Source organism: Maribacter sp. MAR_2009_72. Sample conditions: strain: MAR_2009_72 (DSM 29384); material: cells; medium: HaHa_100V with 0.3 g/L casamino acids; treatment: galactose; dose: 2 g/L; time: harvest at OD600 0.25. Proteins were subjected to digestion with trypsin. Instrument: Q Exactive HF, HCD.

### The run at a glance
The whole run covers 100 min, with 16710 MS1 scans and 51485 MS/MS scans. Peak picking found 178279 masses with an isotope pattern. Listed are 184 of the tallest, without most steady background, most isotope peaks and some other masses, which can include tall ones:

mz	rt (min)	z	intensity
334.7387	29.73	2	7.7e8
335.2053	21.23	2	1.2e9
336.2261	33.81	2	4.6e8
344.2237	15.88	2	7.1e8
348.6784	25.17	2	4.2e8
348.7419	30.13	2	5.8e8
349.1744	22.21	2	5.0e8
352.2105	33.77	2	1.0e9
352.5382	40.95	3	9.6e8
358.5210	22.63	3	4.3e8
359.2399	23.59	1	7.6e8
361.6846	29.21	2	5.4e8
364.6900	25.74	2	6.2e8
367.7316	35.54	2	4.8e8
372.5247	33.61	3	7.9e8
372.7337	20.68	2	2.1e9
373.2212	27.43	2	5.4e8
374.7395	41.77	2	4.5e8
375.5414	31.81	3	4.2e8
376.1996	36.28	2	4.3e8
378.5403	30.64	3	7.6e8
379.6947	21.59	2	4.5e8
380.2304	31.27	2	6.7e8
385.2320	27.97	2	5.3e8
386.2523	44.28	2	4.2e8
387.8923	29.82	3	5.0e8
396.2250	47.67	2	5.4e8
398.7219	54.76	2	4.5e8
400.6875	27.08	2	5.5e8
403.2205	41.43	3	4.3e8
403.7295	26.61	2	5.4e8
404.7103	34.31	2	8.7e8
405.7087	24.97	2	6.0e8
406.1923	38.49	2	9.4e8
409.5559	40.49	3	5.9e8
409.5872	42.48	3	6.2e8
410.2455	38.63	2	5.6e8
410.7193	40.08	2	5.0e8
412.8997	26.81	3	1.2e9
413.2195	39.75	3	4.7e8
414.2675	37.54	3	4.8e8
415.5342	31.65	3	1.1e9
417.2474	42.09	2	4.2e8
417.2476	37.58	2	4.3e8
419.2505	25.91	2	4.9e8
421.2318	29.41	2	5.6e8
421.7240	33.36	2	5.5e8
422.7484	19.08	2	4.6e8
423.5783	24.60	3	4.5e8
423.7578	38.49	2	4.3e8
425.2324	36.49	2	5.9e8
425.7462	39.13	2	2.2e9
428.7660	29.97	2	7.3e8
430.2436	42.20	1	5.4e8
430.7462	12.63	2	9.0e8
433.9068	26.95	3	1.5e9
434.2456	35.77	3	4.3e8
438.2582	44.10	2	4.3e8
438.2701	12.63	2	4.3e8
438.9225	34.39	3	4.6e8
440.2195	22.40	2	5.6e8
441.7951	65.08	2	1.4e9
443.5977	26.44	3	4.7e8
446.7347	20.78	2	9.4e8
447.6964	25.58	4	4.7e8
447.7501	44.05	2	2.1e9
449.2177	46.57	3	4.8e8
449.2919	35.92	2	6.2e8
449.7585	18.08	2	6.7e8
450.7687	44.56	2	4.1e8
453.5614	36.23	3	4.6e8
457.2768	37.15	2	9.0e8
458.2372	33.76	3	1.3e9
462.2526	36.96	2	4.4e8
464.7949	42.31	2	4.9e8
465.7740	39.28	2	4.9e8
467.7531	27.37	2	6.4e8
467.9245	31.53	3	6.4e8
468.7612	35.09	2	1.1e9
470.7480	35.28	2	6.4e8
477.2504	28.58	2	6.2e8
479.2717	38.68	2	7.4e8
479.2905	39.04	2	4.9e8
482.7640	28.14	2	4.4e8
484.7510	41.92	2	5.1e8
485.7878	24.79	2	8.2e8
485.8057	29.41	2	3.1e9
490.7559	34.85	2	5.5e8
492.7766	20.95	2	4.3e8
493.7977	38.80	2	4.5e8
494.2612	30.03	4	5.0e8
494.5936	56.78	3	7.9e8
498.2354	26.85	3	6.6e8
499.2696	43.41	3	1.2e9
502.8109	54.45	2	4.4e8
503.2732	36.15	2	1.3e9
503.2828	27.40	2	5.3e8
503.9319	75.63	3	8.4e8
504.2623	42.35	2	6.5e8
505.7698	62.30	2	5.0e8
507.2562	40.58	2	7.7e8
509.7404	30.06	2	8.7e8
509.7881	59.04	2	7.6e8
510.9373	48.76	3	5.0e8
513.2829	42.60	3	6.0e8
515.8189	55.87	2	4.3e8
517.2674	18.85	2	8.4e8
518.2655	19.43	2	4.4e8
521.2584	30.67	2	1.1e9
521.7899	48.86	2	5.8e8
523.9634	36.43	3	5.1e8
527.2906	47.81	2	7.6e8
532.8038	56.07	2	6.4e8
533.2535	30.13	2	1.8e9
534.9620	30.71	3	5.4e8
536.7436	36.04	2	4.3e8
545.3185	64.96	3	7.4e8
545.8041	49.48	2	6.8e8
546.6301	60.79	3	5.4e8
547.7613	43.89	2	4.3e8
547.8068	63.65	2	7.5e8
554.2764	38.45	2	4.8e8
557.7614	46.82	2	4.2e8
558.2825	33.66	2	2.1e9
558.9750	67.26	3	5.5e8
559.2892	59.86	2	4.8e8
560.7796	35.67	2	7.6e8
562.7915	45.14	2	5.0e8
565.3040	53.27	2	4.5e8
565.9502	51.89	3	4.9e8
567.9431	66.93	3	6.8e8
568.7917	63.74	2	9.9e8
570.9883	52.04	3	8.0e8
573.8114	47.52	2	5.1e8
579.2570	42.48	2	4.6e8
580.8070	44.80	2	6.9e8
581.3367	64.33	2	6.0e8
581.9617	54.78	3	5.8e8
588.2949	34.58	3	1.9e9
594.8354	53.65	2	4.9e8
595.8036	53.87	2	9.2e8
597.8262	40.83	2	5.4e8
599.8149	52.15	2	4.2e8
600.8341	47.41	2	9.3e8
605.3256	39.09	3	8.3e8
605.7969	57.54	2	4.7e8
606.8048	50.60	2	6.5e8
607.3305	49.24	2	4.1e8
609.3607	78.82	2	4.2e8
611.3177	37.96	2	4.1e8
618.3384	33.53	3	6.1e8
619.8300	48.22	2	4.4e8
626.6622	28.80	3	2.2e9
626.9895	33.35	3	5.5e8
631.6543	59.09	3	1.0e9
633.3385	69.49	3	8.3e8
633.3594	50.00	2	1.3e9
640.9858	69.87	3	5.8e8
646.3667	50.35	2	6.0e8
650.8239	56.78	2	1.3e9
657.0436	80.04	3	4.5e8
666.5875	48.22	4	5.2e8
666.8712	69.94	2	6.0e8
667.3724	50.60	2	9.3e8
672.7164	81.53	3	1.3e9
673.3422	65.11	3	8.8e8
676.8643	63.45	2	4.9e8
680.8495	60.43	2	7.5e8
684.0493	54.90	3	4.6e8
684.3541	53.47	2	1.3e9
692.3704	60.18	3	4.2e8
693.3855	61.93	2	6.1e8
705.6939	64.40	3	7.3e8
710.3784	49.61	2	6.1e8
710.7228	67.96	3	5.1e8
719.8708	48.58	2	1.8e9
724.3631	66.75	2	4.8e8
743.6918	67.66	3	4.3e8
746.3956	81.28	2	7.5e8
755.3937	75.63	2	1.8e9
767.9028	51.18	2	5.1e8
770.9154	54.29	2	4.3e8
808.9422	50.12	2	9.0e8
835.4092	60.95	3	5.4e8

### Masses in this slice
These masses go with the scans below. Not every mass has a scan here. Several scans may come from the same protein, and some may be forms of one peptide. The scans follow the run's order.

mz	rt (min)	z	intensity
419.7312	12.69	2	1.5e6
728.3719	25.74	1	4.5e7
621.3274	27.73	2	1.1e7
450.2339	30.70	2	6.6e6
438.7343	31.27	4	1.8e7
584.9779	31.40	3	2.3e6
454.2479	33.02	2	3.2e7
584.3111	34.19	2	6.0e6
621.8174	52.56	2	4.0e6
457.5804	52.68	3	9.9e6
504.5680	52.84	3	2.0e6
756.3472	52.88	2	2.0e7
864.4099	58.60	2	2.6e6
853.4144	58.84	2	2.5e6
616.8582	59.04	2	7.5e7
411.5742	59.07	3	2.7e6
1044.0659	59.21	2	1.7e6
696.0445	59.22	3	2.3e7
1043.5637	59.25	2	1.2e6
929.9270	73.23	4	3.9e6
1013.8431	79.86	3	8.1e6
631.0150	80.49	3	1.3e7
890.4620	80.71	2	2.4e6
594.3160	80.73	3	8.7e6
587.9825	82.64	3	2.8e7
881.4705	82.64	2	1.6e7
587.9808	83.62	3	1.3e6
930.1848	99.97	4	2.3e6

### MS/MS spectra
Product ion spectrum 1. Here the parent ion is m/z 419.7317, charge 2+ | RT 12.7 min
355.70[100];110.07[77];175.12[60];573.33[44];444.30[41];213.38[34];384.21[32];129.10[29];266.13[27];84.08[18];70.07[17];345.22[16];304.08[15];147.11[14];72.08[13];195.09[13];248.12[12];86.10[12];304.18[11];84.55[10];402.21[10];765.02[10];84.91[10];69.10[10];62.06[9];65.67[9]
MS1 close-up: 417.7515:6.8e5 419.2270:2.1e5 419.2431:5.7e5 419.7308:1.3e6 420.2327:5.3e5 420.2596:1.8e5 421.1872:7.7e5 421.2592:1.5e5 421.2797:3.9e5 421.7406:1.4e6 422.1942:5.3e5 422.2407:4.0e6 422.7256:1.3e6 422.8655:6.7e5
Peptide call: AGHEVGLR
Conf.: 0.95
Peak annotations: 175.12 -> y1; 345.22 -> y3; 444.30 -> y4; 573.33 -> y5; 355.70 -> y6++; 384.21 -> y7++; 266.13 -> b3; 248.12 -> b3-H2O; 195.09 -> int. GH; 72.08 -> imm. V; 86.10 -> imm. L/I; 110.07 -> imm. H

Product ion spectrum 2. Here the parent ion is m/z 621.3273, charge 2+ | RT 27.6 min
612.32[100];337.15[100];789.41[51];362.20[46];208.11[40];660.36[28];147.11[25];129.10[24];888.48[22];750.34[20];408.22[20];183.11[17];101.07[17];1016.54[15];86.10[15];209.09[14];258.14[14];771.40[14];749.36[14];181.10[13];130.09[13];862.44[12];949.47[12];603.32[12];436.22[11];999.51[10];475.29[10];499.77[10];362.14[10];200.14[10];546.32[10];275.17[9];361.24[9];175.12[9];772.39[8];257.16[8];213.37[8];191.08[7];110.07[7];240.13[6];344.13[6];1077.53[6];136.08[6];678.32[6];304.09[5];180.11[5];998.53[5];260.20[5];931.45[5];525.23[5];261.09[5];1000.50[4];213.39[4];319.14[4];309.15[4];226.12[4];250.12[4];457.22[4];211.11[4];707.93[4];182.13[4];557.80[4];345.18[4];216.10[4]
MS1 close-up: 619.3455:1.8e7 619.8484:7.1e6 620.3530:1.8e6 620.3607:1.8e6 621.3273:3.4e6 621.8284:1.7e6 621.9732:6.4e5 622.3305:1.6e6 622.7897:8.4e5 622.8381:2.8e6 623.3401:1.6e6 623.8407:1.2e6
Peptide call: QPQVENALSQK
Conf.: 0.99
Protein: DUF937 domain-containing protein (V1I91_07980, A0ABU7IU00, Maribacter cobaltidurans)
Peak annotations: 147.11 -> y1; 275.17 -> y2; 362.20 -> y3; 475.29 -> y4; 546.32 -> y5; 660.36 -> y6; 789.41 -> y7; 888.48 -> y8; 1016.54 -> y9; 226.12 -> b2; 129.10 -> y1-H2O; 130.09 -> y1-NH3; 257.16 -> y2-H2O; 258.14 -> y2-NH3; 345.18 -> y3-NH3; 771.40 -> y7-H2O; 772.39 -> y7-NH3; 998.53 -> y9-H2O; 999.51 -> y9-NH3; 499.77 -> y9-H2O++; 208.11 -> b2-H2O; 209.09 -> b2-NH3; 337.15 -> b3-NH3; 436.22 -> b4-NH3; 678.32 -> b6-H2O; 749.36 -> b7-H2O; 750.34 -> b7-NH3; 862.44 -> b8-H2O; 949.47 -> b9-H2O; 1077.53 -> b10-H2O; 101.07 -> a1; 612.32 -> parent-H2O++; 216.10 -> int. SQ; 86.10 -> imm. L/I

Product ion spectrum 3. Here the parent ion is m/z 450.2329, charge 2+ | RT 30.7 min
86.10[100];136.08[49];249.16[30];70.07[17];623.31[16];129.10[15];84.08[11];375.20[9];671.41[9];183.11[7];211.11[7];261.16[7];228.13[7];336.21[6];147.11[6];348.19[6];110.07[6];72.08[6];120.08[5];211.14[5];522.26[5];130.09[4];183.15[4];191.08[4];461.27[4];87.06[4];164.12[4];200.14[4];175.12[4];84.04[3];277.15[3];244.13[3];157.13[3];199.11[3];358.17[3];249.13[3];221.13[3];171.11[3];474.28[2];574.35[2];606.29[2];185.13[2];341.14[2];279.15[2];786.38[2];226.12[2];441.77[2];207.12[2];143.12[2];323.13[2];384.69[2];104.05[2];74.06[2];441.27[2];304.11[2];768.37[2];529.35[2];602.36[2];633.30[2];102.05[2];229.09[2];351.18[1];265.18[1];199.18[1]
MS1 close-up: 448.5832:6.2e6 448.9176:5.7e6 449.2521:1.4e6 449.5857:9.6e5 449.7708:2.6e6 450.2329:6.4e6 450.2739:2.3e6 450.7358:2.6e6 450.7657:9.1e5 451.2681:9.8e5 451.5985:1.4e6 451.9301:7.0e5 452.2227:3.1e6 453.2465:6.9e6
Peptide call: LYTFNNK
Conf.: 0.99
Peak annotations: 147.11 -> y1; 261.16 -> y2; 375.20 -> y3; 522.26 -> y4; 623.31 -> y5; 786.38 -> y6; 277.15 -> b2; 129.10 -> y1-H2O; 130.09 -> y1-NH3; 244.13 -> y2-NH3; 358.17 -> y3-NH3; 606.29 -> y5-NH3; 768.37 -> y6-H2O; 384.69 -> y6-H2O++; 249.16 -> a2; 229.09 -> int. NN; 74.06 -> imm. T; 84.08 -> imm. K-NH3; 86.10 -> imm. L/I; 87.06 -> imm. N; 120.08 -> imm. F; 136.08 -> imm. Y

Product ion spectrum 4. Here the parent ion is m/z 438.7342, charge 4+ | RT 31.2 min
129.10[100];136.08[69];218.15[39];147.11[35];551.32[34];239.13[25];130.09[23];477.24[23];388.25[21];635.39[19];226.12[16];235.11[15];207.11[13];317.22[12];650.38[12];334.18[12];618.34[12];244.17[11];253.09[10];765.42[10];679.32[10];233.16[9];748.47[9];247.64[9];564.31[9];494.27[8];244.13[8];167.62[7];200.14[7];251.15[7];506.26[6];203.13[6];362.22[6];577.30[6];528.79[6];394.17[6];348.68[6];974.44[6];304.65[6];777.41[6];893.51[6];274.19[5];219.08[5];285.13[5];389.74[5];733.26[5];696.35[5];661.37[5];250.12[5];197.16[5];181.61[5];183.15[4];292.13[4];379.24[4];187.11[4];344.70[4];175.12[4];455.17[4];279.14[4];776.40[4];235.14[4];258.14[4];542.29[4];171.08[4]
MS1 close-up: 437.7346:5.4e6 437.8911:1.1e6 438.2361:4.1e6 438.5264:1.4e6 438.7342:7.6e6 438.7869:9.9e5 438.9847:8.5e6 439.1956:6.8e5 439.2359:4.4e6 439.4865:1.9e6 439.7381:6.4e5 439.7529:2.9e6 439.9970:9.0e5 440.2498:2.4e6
Peptide call: KIHDMAYDKVYAVAK
Conf.: 0.99
Peak annotations: 147.11 -> y1; 218.15 -> y2; 317.22 -> y3; 388.25 -> y4; 551.32 -> y5; 650.38 -> y6; 389.74 -> y7++; 893.51 -> y8; 528.79 -> y9++; 564.31 -> y10++; 379.24 -> b3; 494.27 -> b4; 247.64 -> b4++; 696.35 -> b6; 348.68 -> b6++; 974.44 -> b8; 129.10 -> y1-H2O; 130.09 -> y1-NH3; 200.14 -> y2-H2O; 362.22 -> b3-NH3; 181.61 -> b3-NH3++; 477.24 -> b4-NH3; 239.13 -> b4-NH3++; 304.65 -> b5-NH3++; 679.32 -> b6-NH3; 207.11 -> int. AY-CO; 235.11 -> int. AY; 244.13 -> int. DK; 251.15 -> int. IH; 253.09 -> int. HD; 334.18 -> int. VYA; 455.17 -> int. HDMA; 506.26 -> int. YDKV; 136.08 -> imm. Y

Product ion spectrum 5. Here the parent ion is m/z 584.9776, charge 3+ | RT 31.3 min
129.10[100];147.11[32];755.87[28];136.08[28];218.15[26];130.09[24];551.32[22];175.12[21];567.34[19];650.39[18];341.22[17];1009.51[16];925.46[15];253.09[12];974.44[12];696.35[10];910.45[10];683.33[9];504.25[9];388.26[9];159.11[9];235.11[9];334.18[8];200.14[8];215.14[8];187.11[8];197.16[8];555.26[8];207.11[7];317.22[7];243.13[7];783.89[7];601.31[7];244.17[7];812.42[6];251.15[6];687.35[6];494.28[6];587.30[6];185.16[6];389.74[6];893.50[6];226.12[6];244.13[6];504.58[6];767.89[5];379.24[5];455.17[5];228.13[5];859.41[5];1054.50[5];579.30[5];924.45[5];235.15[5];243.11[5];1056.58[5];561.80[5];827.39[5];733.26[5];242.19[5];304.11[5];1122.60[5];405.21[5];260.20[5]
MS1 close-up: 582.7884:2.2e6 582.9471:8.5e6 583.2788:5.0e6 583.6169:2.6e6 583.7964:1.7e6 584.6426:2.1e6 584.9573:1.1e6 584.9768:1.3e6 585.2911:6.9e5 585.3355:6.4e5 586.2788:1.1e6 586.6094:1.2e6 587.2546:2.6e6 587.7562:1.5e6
Peptide call: KIHDMAYDKVYAVAK at M+1
Conf.: 0.99
Peak annotations: 147.11 -> y1; 218.15 -> y2; 317.22 -> y3; 159.11 -> y3++; 388.26 -> y4; 551.32 -> y5; 650.39 -> y6; 389.74 -> y7++; 893.50 -> y8; 1056.58 -> y9; 687.35 -> y12++; 755.87 -> y13++; 812.42 -> y14++; 242.19 -> b2; 379.24 -> b3; 494.28 -> b4; 696.35 -> b6; 859.41 -> b7; 974.44 -> b8; 601.31 -> b10++; 767.89 -> b13++; 129.10 -> y1-H2O; 130.09 -> y1-NH3; 200.14 -> y2-H2O; 207.11 -> int. AY-CO; 235.11 -> int. AY; 244.13 -> int. DK; 251.15 -> int. IH; 253.09 -> int. HD; 334.18 -> int. VYA; 405.21 -> int. YAVA; 455.17 -> int. HDMA; 136.08 -> imm. Y

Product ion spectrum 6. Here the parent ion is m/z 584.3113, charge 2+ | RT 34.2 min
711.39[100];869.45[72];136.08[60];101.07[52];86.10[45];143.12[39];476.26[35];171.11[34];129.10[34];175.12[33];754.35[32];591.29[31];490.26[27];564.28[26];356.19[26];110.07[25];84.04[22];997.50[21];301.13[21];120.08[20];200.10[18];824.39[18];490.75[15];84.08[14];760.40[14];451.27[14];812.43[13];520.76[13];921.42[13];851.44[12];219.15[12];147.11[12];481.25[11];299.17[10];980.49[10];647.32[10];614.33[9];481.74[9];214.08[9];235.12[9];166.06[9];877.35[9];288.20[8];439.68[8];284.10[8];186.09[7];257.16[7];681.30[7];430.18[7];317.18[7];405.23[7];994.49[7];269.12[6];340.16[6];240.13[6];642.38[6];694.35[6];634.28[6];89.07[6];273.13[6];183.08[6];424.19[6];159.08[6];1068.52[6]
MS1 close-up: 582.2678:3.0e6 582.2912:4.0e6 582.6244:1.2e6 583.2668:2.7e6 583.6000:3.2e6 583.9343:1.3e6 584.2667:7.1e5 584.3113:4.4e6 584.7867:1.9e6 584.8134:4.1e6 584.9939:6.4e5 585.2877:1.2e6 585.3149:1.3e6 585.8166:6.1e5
Peptide call: VAQGTPYYLR
Conf.: 0.99
Protein: Adenine DNA glycosylase (SAMN05192545_3716, A0ABY0UZ75, Maribacter dokdonensis)
Peak annotations: 175.12 -> y1; 288.20 -> y2; 451.27 -> y3; 614.33 -> y4; 711.39 -> y5; 812.43 -> y6; 869.45 -> y7; 997.50 -> y8; 171.11 -> b2; 299.17 -> b3; 356.19 -> b4; 694.35 -> y5-NH3; 851.44 -> y7-H2O; 980.49 -> y8-NH3; 490.26 -> y8-H2O++; 490.75 -> y8-NH3++; 143.12 -> a2; 159.08 -> int. GT; 186.09 -> int. QG; 200.10 -> int. AQ; 424.19 -> int. PYY; 84.04 -> imm. Q-NH3; 86.10 -> imm. L/I; 101.07 -> imm. Q; 136.08 -> imm. Y
Likely also present: YHPHGDTSVYDAMVR, charge 3, m/z 583.27; its peaks: 301.13 -> b2; 405.23 -> y3; 476.26 -> y4; 591.29 -> y5; 754.35 -> y6

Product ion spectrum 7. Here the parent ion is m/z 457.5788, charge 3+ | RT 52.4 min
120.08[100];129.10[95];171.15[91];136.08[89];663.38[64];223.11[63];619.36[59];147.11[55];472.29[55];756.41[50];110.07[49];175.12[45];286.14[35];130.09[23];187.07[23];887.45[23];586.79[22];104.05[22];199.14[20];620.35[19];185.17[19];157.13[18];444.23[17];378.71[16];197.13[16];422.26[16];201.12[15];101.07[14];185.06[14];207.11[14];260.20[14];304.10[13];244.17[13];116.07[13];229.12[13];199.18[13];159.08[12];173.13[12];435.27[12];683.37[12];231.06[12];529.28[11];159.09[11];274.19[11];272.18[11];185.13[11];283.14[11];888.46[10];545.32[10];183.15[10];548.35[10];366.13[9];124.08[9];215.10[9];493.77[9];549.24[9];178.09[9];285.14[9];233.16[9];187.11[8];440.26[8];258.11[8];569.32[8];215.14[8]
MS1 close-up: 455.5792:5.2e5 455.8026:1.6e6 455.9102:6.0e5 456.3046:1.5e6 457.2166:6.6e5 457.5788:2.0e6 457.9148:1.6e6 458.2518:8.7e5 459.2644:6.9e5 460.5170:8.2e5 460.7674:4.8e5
Peptide call: VVDAVMHFPSLR
Conf.: 0.99
Peak annotations: 175.12 -> y1; 472.29 -> y4; 619.36 -> y5; 756.41 -> y6; 378.71 -> y6++; 887.45 -> y7; 444.23 -> y7++; 493.77 -> y8++; 529.28 -> y9++; 586.79 -> y10++; 199.14 -> b2; 171.15 -> a2; 286.14 -> int. VDA; 104.05 -> imm. M; 110.07 -> imm. H; 120.08 -> imm. F

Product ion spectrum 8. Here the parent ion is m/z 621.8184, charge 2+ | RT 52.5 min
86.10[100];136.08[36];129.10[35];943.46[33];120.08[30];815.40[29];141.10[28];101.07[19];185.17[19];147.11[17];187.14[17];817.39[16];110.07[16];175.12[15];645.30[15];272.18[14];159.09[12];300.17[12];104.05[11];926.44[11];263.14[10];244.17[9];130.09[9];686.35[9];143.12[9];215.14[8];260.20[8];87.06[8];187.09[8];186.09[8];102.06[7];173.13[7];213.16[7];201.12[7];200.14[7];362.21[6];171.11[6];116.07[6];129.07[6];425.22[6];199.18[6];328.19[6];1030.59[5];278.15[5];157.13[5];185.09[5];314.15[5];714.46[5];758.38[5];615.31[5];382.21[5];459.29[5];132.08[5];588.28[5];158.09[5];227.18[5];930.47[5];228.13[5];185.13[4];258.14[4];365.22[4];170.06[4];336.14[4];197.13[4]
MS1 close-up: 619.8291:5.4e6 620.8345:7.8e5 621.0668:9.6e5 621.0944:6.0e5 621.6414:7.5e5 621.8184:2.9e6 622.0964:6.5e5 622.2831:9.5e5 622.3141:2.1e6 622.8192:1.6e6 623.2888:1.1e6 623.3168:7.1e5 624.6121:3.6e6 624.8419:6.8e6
Peptide call: LWQGLGYYSR
Conf.: 0.99
Protein: Adenine DNA glycosylase (SAMN05192545_3716, A0ABY0UZ75, Maribacter dokdonensis)
Peak annotations: 175.12 -> y1; 425.22 -> y3; 588.28 -> y4; 645.30 -> y5; 758.38 -> y6; 815.40 -> y7; 943.46 -> y8; 300.17 -> b2; 158.09 -> y1-NH3; 314.15 -> y5-H2O++; 926.44 -> y8-NH3; 272.18 -> a2; 143.12 -> int. GL-CO; 171.11 -> int. GL; 186.09 -> int. QG; 228.13 -> int. GLG; 86.10 -> imm. L/I; 101.07 -> imm. Q; 136.08 -> imm. Y; 159.09 -> imm. W

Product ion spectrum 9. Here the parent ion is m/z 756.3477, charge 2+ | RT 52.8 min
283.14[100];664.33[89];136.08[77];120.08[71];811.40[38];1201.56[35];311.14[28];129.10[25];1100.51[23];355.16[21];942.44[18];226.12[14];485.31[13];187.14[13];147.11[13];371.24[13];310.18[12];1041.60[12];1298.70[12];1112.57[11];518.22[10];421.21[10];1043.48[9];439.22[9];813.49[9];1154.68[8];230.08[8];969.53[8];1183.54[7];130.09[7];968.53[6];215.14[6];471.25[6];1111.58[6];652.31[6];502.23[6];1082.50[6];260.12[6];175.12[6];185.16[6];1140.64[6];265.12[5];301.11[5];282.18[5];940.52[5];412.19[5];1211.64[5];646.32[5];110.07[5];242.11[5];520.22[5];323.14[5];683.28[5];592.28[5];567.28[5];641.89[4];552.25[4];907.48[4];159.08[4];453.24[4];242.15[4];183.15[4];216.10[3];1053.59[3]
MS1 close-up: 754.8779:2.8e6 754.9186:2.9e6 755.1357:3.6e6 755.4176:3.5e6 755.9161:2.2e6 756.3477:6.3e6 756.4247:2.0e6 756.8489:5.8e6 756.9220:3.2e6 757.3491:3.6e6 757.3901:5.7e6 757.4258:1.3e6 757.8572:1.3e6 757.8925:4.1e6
Peptide call: FYTGTMFPQEYK
Conf.: 0.99
Peak annotations: 147.11 -> y1; 310.18 -> y2; 439.22 -> y3; 567.28 -> y4; 664.33 -> y5; 811.40 -> y6; 942.44 -> y7; 1043.48 -> y8; 1100.51 -> y9; 1201.56 -> y10; 311.14 -> b2; 412.19 -> b3; 129.10 -> y1-H2O; 130.09 -> y1-NH3; 421.21 -> y3-H2O; 646.32 -> y5-H2O; 1082.50 -> y9-H2O; 1183.54 -> y10-H2O; 592.28 -> y10-H2O++; 552.25 -> b5-H2O; 683.28 -> b6-H2O; 283.14 -> a2; 159.08 -> int. TG; 226.12 -> int. PQ; 242.11 -> int. TGT-H2O; 260.12 -> int. TGT; 265.12 -> int. YT; 355.16 -> int. PQE; 502.23 -> int. FPQE; 518.22 -> int. PQEY; 120.08 -> imm. F; 136.08 -> imm. Y

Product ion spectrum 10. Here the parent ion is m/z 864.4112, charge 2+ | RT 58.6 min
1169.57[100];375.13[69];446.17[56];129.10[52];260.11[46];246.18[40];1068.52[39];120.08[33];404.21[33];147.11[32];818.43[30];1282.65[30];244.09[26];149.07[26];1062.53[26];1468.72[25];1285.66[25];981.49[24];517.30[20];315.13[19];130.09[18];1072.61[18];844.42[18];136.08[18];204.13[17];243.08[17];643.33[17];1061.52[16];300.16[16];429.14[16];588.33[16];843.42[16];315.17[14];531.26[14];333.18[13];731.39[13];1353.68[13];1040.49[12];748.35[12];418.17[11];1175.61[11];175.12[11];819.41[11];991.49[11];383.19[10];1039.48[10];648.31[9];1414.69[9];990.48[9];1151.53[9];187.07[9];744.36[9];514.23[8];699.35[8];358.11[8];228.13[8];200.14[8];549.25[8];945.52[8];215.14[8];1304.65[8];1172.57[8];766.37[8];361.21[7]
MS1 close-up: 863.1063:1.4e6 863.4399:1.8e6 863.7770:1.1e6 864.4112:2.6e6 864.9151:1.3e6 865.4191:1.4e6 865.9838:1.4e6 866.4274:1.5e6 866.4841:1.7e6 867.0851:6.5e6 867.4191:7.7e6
Peptide call: none found

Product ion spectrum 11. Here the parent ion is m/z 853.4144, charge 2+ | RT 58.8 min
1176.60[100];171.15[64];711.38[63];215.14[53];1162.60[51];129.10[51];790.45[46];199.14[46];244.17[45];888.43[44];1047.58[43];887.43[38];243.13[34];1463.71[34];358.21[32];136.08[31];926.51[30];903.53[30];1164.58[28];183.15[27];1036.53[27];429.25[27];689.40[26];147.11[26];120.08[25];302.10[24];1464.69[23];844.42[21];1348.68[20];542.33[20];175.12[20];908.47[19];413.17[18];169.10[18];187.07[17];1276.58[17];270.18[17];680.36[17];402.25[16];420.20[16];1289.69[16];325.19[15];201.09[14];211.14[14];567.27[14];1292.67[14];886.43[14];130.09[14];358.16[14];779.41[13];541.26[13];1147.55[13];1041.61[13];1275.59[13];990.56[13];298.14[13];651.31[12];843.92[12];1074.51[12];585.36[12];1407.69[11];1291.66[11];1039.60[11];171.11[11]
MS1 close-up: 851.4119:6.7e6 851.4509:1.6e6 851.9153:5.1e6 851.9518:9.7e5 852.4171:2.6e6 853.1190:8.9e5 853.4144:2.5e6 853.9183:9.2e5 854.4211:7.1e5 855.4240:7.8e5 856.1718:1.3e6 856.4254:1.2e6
Peptide call: IEDGEDGSLTFLANPK
Conf.: 0.99
Peak annotations: 147.11 -> y1; 244.17 -> y2; 358.21 -> y3; 429.25 -> y4; 542.33 -> y5; 689.40 -> y6; 790.45 -> y7; 903.53 -> y8; 990.56 -> y9; 1047.58 -> y10; 1162.60 -> y11; 1291.66 -> y12; 1348.68 -> y13; 1463.71 -> y14; 243.13 -> b2; 358.16 -> b3; 129.10 -> y1-H2O; 130.09 -> y1-NH3; 215.14 -> a2; 844.42 -> parent-H2O++; 302.10 -> int. EDG; 120.08 -> imm. F; 1292.67 -> y12 M+1

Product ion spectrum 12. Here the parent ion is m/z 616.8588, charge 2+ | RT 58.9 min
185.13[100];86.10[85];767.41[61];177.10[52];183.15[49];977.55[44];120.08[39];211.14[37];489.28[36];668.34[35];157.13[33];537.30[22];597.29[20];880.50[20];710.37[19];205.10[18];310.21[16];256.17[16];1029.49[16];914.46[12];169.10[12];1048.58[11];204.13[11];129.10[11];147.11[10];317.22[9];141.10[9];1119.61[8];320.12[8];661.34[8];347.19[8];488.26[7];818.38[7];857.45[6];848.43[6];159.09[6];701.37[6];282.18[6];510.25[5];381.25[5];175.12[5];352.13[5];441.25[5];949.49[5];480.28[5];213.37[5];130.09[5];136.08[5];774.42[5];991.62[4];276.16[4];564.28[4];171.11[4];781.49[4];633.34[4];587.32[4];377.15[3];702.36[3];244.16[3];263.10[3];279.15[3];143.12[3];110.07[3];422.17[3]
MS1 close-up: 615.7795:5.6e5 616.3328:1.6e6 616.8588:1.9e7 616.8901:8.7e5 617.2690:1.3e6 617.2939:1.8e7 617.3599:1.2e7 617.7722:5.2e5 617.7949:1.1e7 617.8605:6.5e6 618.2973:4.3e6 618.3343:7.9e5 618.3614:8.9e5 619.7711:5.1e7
Peptide call: IAAPIVMGYLGK
Conf.: 0.99
Protein: DUF937 domain-containing protein (V1I91_07980, A0ABU7IU00, Maribacter cobaltidurans)
Peak annotations: 147.11 -> y1; 204.13 -> y2; 317.22 -> y3; 480.28 -> y4; 537.30 -> y5; 668.34 -> y6; 767.41 -> y7; 880.50 -> y8; 977.55 -> y9; 489.28 -> y9++; 1048.58 -> y10; 1119.61 -> y11; 185.13 -> b2; 256.17 -> b3; 129.10 -> y1-H2O; 130.09 -> y1-NH3; 157.13 -> a2; 141.10 -> int. AP-CO; 169.10 -> int. AP; 183.15 -> int. PI-CO; 211.14 -> int. PI; 282.18 -> int. API; 310.21 -> int. PIV; 352.13 -> int. MGY; 381.25 -> int. APIV; 441.25 -> int. PIVM; 661.34 -> int. PIVMGY; 86.10 -> imm. L/I; 136.08 -> imm. Y
Likely also present: IGLTFNVGANAR, charge 2, m/z 616.84; its peaks: 171.11 -> b2; 175.12 -> y1; 488.26 -> y5; 587.32 -> y6; 701.37 -> y7; 848.43 -> y8; 949.49 -> y9

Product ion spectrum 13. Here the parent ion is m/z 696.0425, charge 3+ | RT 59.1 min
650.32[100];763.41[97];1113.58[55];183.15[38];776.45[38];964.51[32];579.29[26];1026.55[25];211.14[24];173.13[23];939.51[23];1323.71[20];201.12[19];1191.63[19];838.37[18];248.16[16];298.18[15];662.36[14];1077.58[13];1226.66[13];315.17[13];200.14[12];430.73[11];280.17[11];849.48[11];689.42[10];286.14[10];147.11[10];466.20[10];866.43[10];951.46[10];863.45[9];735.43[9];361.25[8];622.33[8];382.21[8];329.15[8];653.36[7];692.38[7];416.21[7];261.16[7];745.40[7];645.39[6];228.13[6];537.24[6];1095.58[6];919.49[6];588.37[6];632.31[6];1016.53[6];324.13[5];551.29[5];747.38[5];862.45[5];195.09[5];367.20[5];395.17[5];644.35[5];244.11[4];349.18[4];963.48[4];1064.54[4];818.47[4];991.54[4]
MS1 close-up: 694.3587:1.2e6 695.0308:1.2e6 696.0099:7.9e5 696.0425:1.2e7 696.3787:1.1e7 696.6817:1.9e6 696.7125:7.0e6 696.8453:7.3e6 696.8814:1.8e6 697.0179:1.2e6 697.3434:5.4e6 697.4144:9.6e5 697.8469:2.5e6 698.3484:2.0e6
Peptide call: GHEAALALPLSSYSTNLITK
Conf.: 0.99
Peak annotations: 147.11 -> y1; 248.16 -> y2; 361.25 -> y3; 588.37 -> y5; 689.42 -> y6; 776.45 -> y7; 939.51 -> y8; 1026.55 -> y9; 1113.58 -> y10; 1226.66 -> y11; 1323.71 -> y12; 662.36 -> y12++; 195.09 -> b2; 324.13 -> b3; 395.17 -> b4; 466.20 -> b5; 579.29 -> b6; 650.32 -> b7; 763.41 -> b8; 382.21 -> b8++; 430.73 -> b9++; 1095.58 -> y10-H2O; 653.36 -> y12-H2O++; 632.31 -> b7-H2O; 745.40 -> b8-H2O; 551.29 -> a6; 622.33 -> a7; 173.13 -> int. LS-CO; 183.15 -> int. LP-CO; 200.14 -> int. NL-CO; 201.12 -> int. LS; 211.14 -> int. LP; 228.13 -> int. NL; 280.17 -> int. PLS-H2O; 298.18 -> int. PLS; 416.21 -> int. STNL

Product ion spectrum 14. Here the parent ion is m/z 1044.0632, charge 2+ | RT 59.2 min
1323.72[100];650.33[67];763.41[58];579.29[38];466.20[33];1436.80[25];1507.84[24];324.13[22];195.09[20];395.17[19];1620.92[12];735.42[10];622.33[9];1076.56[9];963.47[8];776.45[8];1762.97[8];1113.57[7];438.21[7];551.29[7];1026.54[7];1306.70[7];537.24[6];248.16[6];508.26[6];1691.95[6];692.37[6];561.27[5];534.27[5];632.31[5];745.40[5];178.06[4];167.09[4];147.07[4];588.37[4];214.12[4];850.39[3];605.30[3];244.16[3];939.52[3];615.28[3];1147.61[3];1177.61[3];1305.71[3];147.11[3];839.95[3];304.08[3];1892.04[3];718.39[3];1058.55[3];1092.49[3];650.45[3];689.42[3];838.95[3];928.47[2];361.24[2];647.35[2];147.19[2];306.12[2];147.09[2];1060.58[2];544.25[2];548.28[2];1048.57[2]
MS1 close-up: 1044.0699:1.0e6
Peptide call: GHEAALALPLSSYSTNLITK at M+1
Conf.: 0.99
Peak annotations: 147.11 -> y1; 248.16 -> y2; 361.24 -> y3; 588.37 -> y5; 689.42 -> y6; 776.45 -> y7; 939.52 -> y8; 1026.54 -> y9; 1113.57 -> y10; 1323.72 -> y12; 1436.80 -> y13; 1507.84 -> y14; 1620.92 -> y15; 1691.95 -> y16; 1892.04 -> y18; 195.09 -> b2; 324.13 -> b3; 395.17 -> b4; 466.20 -> b5; 579.29 -> b6; 650.33 -> b7; 763.41 -> b8; 1060.58 -> b11; 1147.61 -> b12; 1305.71 -> y12-H2O; 1306.70 -> y12-NH3; 306.12 -> b3-H2O; 561.27 -> b6-H2O; 632.31 -> b7-H2O; 745.40 -> b8-H2O; 167.09 -> a2; 438.21 -> a5; 551.29 -> a6; 622.33 -> a7; 735.42 -> a8

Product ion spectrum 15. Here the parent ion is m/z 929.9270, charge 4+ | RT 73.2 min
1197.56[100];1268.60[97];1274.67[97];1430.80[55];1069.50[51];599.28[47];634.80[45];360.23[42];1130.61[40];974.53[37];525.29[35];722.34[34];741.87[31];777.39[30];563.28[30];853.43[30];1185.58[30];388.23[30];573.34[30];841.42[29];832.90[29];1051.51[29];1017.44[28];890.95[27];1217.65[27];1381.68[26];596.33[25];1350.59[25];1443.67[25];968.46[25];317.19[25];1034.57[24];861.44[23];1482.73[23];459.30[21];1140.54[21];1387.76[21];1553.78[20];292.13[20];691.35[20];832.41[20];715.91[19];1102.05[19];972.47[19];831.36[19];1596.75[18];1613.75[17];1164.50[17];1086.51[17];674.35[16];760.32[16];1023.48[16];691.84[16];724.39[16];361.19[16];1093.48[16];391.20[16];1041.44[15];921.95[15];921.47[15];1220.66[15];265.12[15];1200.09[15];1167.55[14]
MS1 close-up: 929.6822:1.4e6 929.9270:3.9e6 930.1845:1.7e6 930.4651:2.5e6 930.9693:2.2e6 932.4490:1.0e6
Peptide call: AWKDDNTWFGEYTGTYVQATLAGATDEQAHAAAR at M+1
Conf.: 0.99
Peak annotations: 317.19 -> y3; 388.23 -> y4; 525.29 -> y5; 596.33 -> y6; 724.39 -> y7; 853.43 -> y8; 968.46 -> y9; 1069.50 -> y10; 1140.54 -> y11; 1197.56 -> y12; 599.28 -> y12++; 1268.60 -> y13; 634.80 -> y13++; 1381.68 -> y14; 691.35 -> y14++; 1482.73 -> y15; 741.87 -> y15++; 1553.78 -> y16; 777.39 -> y16++; 841.42 -> y17++; 890.95 -> y18++; 972.47 -> y19++; 1051.51 -> y21++; 1102.05 -> y22++; 832.41 -> y24+++; 831.36 -> b7; 1017.44 -> b8; 1164.50 -> b9; 1350.59 -> b11; 832.90 -> y17-NH3++; 265.12 -> int. YT; 391.20 -> int. YVQ

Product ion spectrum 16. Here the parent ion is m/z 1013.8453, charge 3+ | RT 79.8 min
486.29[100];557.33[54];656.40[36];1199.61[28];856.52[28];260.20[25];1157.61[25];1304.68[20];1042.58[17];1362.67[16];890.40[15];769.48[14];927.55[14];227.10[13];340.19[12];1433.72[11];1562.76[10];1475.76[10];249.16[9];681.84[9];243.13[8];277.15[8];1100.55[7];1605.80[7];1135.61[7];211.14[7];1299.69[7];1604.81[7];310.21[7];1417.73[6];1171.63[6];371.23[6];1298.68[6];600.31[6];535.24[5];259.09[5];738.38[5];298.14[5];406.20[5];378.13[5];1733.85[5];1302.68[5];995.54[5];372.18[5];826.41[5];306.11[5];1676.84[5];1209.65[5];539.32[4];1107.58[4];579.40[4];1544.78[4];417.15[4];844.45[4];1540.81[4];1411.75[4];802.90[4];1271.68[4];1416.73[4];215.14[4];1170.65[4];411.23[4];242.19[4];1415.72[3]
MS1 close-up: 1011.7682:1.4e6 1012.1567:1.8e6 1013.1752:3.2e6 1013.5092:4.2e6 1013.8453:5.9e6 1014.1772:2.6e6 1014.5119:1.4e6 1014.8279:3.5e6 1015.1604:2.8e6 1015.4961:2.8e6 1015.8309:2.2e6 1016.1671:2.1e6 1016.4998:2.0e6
Peptide call: IAPLTYPMDSTATISLTAYEPNHLVYR at M+2
Conf.: 0.60
Peak annotations: 681.84 -> y11++; 738.38 -> y12++; 1362.67 -> b13; 1475.76 -> b14; 1562.76 -> b15; 1544.78 -> b15-H2O

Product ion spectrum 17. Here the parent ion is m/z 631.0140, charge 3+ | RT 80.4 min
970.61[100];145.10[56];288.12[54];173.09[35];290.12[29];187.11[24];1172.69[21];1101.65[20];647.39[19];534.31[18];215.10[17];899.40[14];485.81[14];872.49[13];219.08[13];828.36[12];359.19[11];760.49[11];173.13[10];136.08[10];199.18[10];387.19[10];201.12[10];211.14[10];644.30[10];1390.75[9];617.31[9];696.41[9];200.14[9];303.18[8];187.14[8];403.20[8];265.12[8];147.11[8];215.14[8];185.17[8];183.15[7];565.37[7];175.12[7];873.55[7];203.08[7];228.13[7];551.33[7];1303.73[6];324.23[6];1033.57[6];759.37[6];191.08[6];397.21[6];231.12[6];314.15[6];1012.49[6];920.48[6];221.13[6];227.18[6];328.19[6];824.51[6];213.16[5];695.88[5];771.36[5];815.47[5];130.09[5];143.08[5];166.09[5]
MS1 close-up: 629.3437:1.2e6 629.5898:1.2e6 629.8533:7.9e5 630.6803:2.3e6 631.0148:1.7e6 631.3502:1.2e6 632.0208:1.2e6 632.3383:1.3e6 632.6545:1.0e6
Peptide call: TADVLSMAMPLILGAMKK at M+1
Conf.: 0.85
Alternatives: TADVLSMAMPLLLGAMKK at M+1 (prob. 0.15)
Protein: DUF937 domain-containing protein (V1I91_07980, A0ABU7IU00, Maribacter cobaltidurans)
Peak annotations for the leading candidate: 147.11 -> y1; 534.31 -> y5; 647.39 -> y6; 873.55 -> y8; 970.61 -> y9; 485.81 -> y9++; 1101.65 -> y10; 551.33 -> y10++; 1172.69 -> y11; 1303.73 -> y12; 1390.75 -> y13; 695.88 -> y13++; 173.09 -> b2; 288.12 -> b3; 387.19 -> b4; 130.09 -> y1-NH3; 145.10 -> a2; 359.19 -> a4; 173.13 -> int. LS-CO; 183.15 -> int. PL-CO; 185.17 -> int. VL-CO; 187.11 -> int. DV-CO; 191.08 -> int. SM-CO; 199.18 -> int. LI-CO; 201.12 -> int. LS; 203.08 -> int. MA; 211.14 -> int. PL; 213.16 -> int. VL; 215.10 -> int. DV; 219.08 -> int. SM; 227.18 -> int. LI; 290.12 -> int. SMA; 324.23 -> int. PLI; 328.19 -> int. DVL; 403.20 -> int. LSMA; 565.37 -> int. PLILGA

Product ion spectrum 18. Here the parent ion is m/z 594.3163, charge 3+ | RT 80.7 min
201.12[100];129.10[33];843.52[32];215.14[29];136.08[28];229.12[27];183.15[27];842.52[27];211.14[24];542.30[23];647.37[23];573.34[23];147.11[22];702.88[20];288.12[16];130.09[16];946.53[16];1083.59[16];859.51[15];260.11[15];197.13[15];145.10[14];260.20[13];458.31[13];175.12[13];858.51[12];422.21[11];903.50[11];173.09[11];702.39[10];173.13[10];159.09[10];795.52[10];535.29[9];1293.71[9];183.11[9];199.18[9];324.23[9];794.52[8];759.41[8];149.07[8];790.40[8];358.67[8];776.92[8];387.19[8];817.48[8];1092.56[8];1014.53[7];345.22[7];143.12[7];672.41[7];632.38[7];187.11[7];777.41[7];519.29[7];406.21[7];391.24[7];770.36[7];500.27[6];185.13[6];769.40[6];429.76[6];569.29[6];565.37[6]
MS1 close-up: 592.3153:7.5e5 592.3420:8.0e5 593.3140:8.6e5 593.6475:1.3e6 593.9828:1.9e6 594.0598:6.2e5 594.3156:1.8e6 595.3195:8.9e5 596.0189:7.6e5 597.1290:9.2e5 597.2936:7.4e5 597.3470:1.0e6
Peptide call: TADVLSMAM[+15.9949]PLILGAMK at M+3
Conf.: 0.55
Alternatives: TADVLSM[+15.9949]AMPLILGAMK at M+3 (prob. 0.25); TADVLSMAMPLILGAM[+15.9949]K at M+3 (prob. 0.10)
Protein: DUF937 domain-containing protein (V1I91_07980, A0ABU7IU00, Maribacter cobaltidurans)
Peak annotations for the leading candidate: 147.11 -> y1; 406.21 -> y4; 519.29 -> y5; 632.38 -> y6; 842.52 -> y8; 173.09 -> b2; 288.12 -> b3; 387.19 -> b4; 500.27 -> b5; 129.10 -> y1-H2O; 130.09 -> y1-NH3; 569.29 -> b6-H2O; 145.10 -> a2; 843.52 -> y8 M+1

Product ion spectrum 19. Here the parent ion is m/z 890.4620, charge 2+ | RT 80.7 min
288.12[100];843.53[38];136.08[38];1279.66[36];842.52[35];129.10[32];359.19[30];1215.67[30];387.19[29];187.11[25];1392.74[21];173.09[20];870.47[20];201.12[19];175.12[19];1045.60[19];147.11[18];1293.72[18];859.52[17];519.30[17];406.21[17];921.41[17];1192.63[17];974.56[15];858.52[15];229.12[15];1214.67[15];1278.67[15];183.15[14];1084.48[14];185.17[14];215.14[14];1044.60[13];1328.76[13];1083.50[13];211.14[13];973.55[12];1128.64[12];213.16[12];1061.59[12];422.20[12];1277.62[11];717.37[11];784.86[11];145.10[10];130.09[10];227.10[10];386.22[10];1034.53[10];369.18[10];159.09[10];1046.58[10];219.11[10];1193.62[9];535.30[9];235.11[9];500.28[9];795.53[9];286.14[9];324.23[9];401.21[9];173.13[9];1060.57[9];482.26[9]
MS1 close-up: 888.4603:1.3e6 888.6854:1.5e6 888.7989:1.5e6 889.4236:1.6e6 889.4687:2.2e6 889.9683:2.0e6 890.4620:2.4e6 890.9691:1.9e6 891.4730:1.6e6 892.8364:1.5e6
Peptide call: TADVLSM[+15.9949]AMPLILGAMK at M+2
Conf.: 0.75
Alternatives: TADVLSM[+15.9949]AMPLLLGAMK at M+2 (prob. 0.15)
Protein: DUF937 domain-containing protein (V1I91_07980, A0ABU7IU00, Maribacter cobaltidurans)
Peak annotations for the leading candidate: 147.11 -> y1; 406.21 -> y4; 519.30 -> y5; 842.52 -> y8; 973.55 -> y9; 1044.60 -> y10; 1278.67 -> y12; 173.09 -> b2; 288.12 -> b3; 387.19 -> b4; 500.28 -> b5; 129.10 -> y1-H2O; 130.09 -> y1-NH3; 1214.67 -> y12-CH4SO; 369.18 -> b4-H2O; 482.26 -> b5-H2O; 145.10 -> a2; 359.19 -> a4; 286.14 -> int. ADV; 324.23 -> int. PLI; 843.53 -> y8 M+1; 974.56 -> y9 M+1; 1045.60 -> y10 M+1; 1215.67 -> y12-CH4SO M+1; 1279.66 -> y12 M+1

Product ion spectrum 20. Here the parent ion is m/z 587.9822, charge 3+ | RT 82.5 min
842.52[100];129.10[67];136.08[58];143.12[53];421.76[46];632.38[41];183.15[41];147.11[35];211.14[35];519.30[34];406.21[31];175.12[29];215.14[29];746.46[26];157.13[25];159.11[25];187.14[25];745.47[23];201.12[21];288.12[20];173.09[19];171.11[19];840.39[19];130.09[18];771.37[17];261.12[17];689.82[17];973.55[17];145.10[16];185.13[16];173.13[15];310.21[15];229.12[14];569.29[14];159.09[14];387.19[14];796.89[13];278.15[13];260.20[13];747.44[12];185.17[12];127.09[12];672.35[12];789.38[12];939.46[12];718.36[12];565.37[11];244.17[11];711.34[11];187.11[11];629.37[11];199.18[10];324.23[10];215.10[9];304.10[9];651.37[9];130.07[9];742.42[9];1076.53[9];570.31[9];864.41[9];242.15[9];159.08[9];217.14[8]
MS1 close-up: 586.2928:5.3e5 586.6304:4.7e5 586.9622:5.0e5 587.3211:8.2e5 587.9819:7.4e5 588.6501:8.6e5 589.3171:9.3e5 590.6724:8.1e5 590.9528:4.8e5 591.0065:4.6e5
Peptide call: TADVLSMAMPLILGAMK
Conf.: 0.85
Alternatives: TADVLSMAMPLLLGAMK (prob. 0.15)
Protein: DUF937 domain-containing protein (V1I91_07980, A0ABU7IU00, Maribacter cobaltidurans)
Peak annotations for the leading candidate: 147.11 -> y1; 278.15 -> y2; 406.21 -> y4; 519.30 -> y5; 632.38 -> y6; 745.47 -> y7; 842.52 -> y8; 421.76 -> y8++; 973.55 -> y9; 173.09 -> b2; 288.12 -> b3; 387.19 -> b4; 789.38 -> b8; 129.10 -> y1-H2O; 130.09 -> y1-NH3; 261.12 -> y2-NH3; 569.29 -> b6-H2O; 771.37 -> b8-H2O; 145.10 -> a2; 242.15 -> int. LGA; 324.23 -> int. PLI; 565.37 -> int. PLILGA

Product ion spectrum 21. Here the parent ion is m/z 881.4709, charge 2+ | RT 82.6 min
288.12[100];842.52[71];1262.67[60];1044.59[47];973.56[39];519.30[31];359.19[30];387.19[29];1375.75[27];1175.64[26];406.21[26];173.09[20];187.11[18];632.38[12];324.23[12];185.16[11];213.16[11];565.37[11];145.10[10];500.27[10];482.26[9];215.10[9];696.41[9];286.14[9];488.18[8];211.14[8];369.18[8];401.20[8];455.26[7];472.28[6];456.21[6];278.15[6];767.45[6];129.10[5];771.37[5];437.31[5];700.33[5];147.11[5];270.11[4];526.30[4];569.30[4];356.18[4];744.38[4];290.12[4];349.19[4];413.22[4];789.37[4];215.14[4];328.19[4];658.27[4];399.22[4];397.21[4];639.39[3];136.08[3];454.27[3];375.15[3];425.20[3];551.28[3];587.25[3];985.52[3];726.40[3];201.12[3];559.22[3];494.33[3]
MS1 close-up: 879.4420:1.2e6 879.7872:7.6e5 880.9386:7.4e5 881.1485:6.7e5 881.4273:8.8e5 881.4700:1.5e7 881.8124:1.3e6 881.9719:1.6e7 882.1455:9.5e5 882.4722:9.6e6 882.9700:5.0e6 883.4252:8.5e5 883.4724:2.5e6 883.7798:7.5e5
The same neutral mass as scan 20, at another charge and at about the same time. Recurring here: that scan's b4, y1, y2, y4, y5, y6, y8 and y9.
Peptide call: TADVLSMAMPLILGAMK
Conf.: 0.85
Alternatives: TADVLSMAMPLLLGAMK (prob. 0.15)
Protein: DUF937 domain-containing protein (V1I91_07980, A0ABU7IU00, Maribacter cobaltidurans)
Peak annotations for the leading candidate: 147.11 -> y1; 278.15 -> y2; 349.19 -> y3; 406.21 -> y4; 519.30 -> y5; 632.38 -> y6; 842.52 -> y8; 973.56 -> y9; 1044.59 -> y10; 1175.64 -> y11; 1262.67 -> y12; 1375.75 -> y13; 173.09 -> b2; 288.12 -> b3; 387.19 -> b4; 500.27 -> b5; 129.10 -> y1-H2O; 270.11 -> b3-H2O; 369.18 -> b4-H2O; 482.26 -> b5-H2O; 569.30 -> b6-H2O; 700.33 -> b7-H2O; 771.37 -> b8-H2O; 145.10 -> a2; 359.19 -> a4; 472.28 -> a5; 185.16 -> int. VL-CO; 187.11 -> int. DV-CO; 201.12 -> int. LS; 211.14 -> int. PL; 213.16 -> int. VL; 215.10 -> int. DV; 286.14 -> int. ADV; 290.12 -> int. SMA; 324.23 -> int. PLI; 328.19 -> int. DVL; 399.22 -> int. ADVL; 413.22 -> int. AMPL; 437.31 -> int. PLIL; 494.33 -> int. PLILG; 565.37 -> int. PLILGA

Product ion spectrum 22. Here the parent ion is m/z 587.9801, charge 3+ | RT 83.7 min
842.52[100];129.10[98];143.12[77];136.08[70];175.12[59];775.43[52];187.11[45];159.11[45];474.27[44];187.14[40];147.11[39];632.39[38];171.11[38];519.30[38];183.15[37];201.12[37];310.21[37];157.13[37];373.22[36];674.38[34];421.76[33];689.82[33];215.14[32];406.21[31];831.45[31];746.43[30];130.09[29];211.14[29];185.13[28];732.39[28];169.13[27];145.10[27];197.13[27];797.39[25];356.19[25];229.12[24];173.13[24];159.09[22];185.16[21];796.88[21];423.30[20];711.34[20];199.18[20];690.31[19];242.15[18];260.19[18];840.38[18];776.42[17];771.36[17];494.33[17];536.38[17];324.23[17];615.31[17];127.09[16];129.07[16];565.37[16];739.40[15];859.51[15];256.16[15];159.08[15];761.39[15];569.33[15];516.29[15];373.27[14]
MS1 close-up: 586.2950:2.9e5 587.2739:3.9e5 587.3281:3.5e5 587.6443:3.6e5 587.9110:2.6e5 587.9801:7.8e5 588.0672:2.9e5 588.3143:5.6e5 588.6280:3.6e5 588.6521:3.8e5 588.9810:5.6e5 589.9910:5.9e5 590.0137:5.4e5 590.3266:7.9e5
The same precursor as scan 20. Shared peaks include that scan's y1, y4, y5, y8 and y8++.
Peptide call: TADVLSMAMPLILGAMK
Conf.: 0.75
Alternatives: TADVLSMAMPLLLGAMK (prob. 0.15)
Protein: DUF937 domain-containing protein (V1I91_07980, A0ABU7IU00, Maribacter cobaltidurans)
Peak annotations for the leading candidate: 147.11 -> y1; 406.21 -> y4; 519.30 -> y5; 842.52 -> y8; 421.76 -> y8++; 129.10 -> y1-H2O; 130.09 -> y1-NH3; 771.36 -> b8-H2O; 145.10 -> a2

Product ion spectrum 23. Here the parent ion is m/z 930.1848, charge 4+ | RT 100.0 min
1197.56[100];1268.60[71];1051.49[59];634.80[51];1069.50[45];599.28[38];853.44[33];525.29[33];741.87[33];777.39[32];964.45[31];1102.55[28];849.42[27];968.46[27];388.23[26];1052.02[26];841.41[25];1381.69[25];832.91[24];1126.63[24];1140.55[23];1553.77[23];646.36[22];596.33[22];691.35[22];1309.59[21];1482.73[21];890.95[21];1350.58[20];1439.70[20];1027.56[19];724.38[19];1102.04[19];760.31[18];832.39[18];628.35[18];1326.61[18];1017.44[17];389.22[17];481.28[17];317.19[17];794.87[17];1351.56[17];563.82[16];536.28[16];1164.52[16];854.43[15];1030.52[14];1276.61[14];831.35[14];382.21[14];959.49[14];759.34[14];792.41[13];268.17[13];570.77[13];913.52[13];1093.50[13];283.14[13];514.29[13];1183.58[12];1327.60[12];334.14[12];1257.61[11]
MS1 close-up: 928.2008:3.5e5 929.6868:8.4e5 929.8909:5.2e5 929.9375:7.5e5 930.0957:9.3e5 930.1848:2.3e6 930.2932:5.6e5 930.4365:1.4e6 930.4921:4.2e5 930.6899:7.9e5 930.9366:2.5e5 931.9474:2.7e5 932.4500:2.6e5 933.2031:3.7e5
Peptide call: AWKDDNTWFGEYTGTYVQATLAGATDEQAHAAAR at M+2
Conf.: 0.99
Peak annotations: 317.19 -> y3; 388.23 -> y4; 525.29 -> y5; 596.33 -> y6; 724.38 -> y7; 853.44 -> y8; 968.46 -> y9; 1069.50 -> y10; 1140.55 -> y11; 570.77 -> y11++; 1197.56 -> y12; 599.28 -> y12++; 1268.60 -> y13; 634.80 -> y13++; 1381.69 -> y14; 691.35 -> y14++; 1482.73 -> y15; 741.87 -> y15++; 1553.77 -> y16; 777.39 -> y16++; 841.41 -> y17++; 890.95 -> y18++; 1102.04 -> y22++; 1183.58 -> y23++; 832.39 -> y24+++; 1276.61 -> y25++; 831.35 -> b7; 1017.44 -> b8; 1164.52 -> b9; 1350.58 -> b11; 1051.49 -> y10-H2O; 832.91 -> y17-NH3++; 334.14 -> int. FGE; 1102.55 -> y22++ M+1

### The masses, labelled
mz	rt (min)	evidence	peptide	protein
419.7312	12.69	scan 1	AGHEVGLR	-
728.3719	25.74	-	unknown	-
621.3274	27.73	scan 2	QPQVENALSQK	DUF937 domain-containing protein (A0ABU7IU00)
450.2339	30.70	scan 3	LYTFNNK	-
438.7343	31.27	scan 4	KIHDMAYDKVYAVAK	-
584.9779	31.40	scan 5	KIHDMAYDKVYAVAK at M+1	-
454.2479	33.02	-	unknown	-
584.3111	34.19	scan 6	VAQGTPYYLR	Adenine DNA glycosylase (A0ABY0UZ75)
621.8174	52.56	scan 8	LWQGLGYYSR	Adenine DNA glycosylase (A0ABY0UZ75)
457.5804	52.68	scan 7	VVDAVMHFPSLR	-
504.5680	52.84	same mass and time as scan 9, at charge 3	FYTGTMFPQEYK	-
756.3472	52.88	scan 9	FYTGTMFPQEYK	-
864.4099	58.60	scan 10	unknown	-
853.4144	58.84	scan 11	IEDGEDGSLTFLANPK	-
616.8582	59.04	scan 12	IAAPIVMGYLGK	DUF937 domain-containing protein (A0ABU7IU00)
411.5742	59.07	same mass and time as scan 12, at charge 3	IAAPIVMGYLGK	DUF937 domain-containing protein (A0ABU7IU00)
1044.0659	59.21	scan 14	GHEAALALPLSSYSTNLITK at M+1	-
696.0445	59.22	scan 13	GHEAALALPLSSYSTNLITK	-
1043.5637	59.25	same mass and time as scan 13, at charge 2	GHEAALALPLSSYSTNLITK	-
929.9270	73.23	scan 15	AWKDDNTWFGEYTGTYVQATLAGATDEQAHAAAR at M+1	-
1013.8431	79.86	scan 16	IAPLTYPMDSTATISLTAYEPNHLVYR at M+2 (uncertain)	-
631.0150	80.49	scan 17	TADVLSMAMPLILGAMKK at M+1	DUF937 domain-containing protein (A0ABU7IU00)
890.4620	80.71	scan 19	TADVLSM[+15.9949]AMPLILGAMK at M+2 (I or L uncertain)	DUF937 domain-containing protein (A0ABU7IU00)
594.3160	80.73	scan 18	TADVLSMAM[+15.9949]PLILGAMK at M+3 (site uncertain)	DUF937 domain-containing protein (A0ABU7IU00)
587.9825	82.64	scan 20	TADVLSMAMPLILGAMK	DUF937 domain-containing protein (A0ABU7IU00)
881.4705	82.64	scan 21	TADVLSMAMPLILGAMK	DUF937 domain-containing protein (A0ABU7IU00)
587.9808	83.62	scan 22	TADVLSMAMPLILGAMK (I or L uncertain)	DUF937 domain-containing protein (A0ABU7IU00)
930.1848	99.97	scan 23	AWKDDNTWFGEYTGTYVQATLAGATDEQAHAAAR at M+2	-

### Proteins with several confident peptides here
- Scans 2, 12, 17, 18, 19, 20, 21 and 22: 4 peptides of DUF937 domain-containing protein (V1I91_07980, A0ABU7IU00, Maribacter cobaltidurans). These scans cover residues 31-48, 103-113 and 127-138 of its 210 residues.
- Scans 6 and 8: 2 peptides of Adenine DNA glycosylase (SAMN05192545_3716, A0ABY0UZ75, Maribacter dokdonensis). These scans cover residues 41-50 and 72-81 of its 349 residues.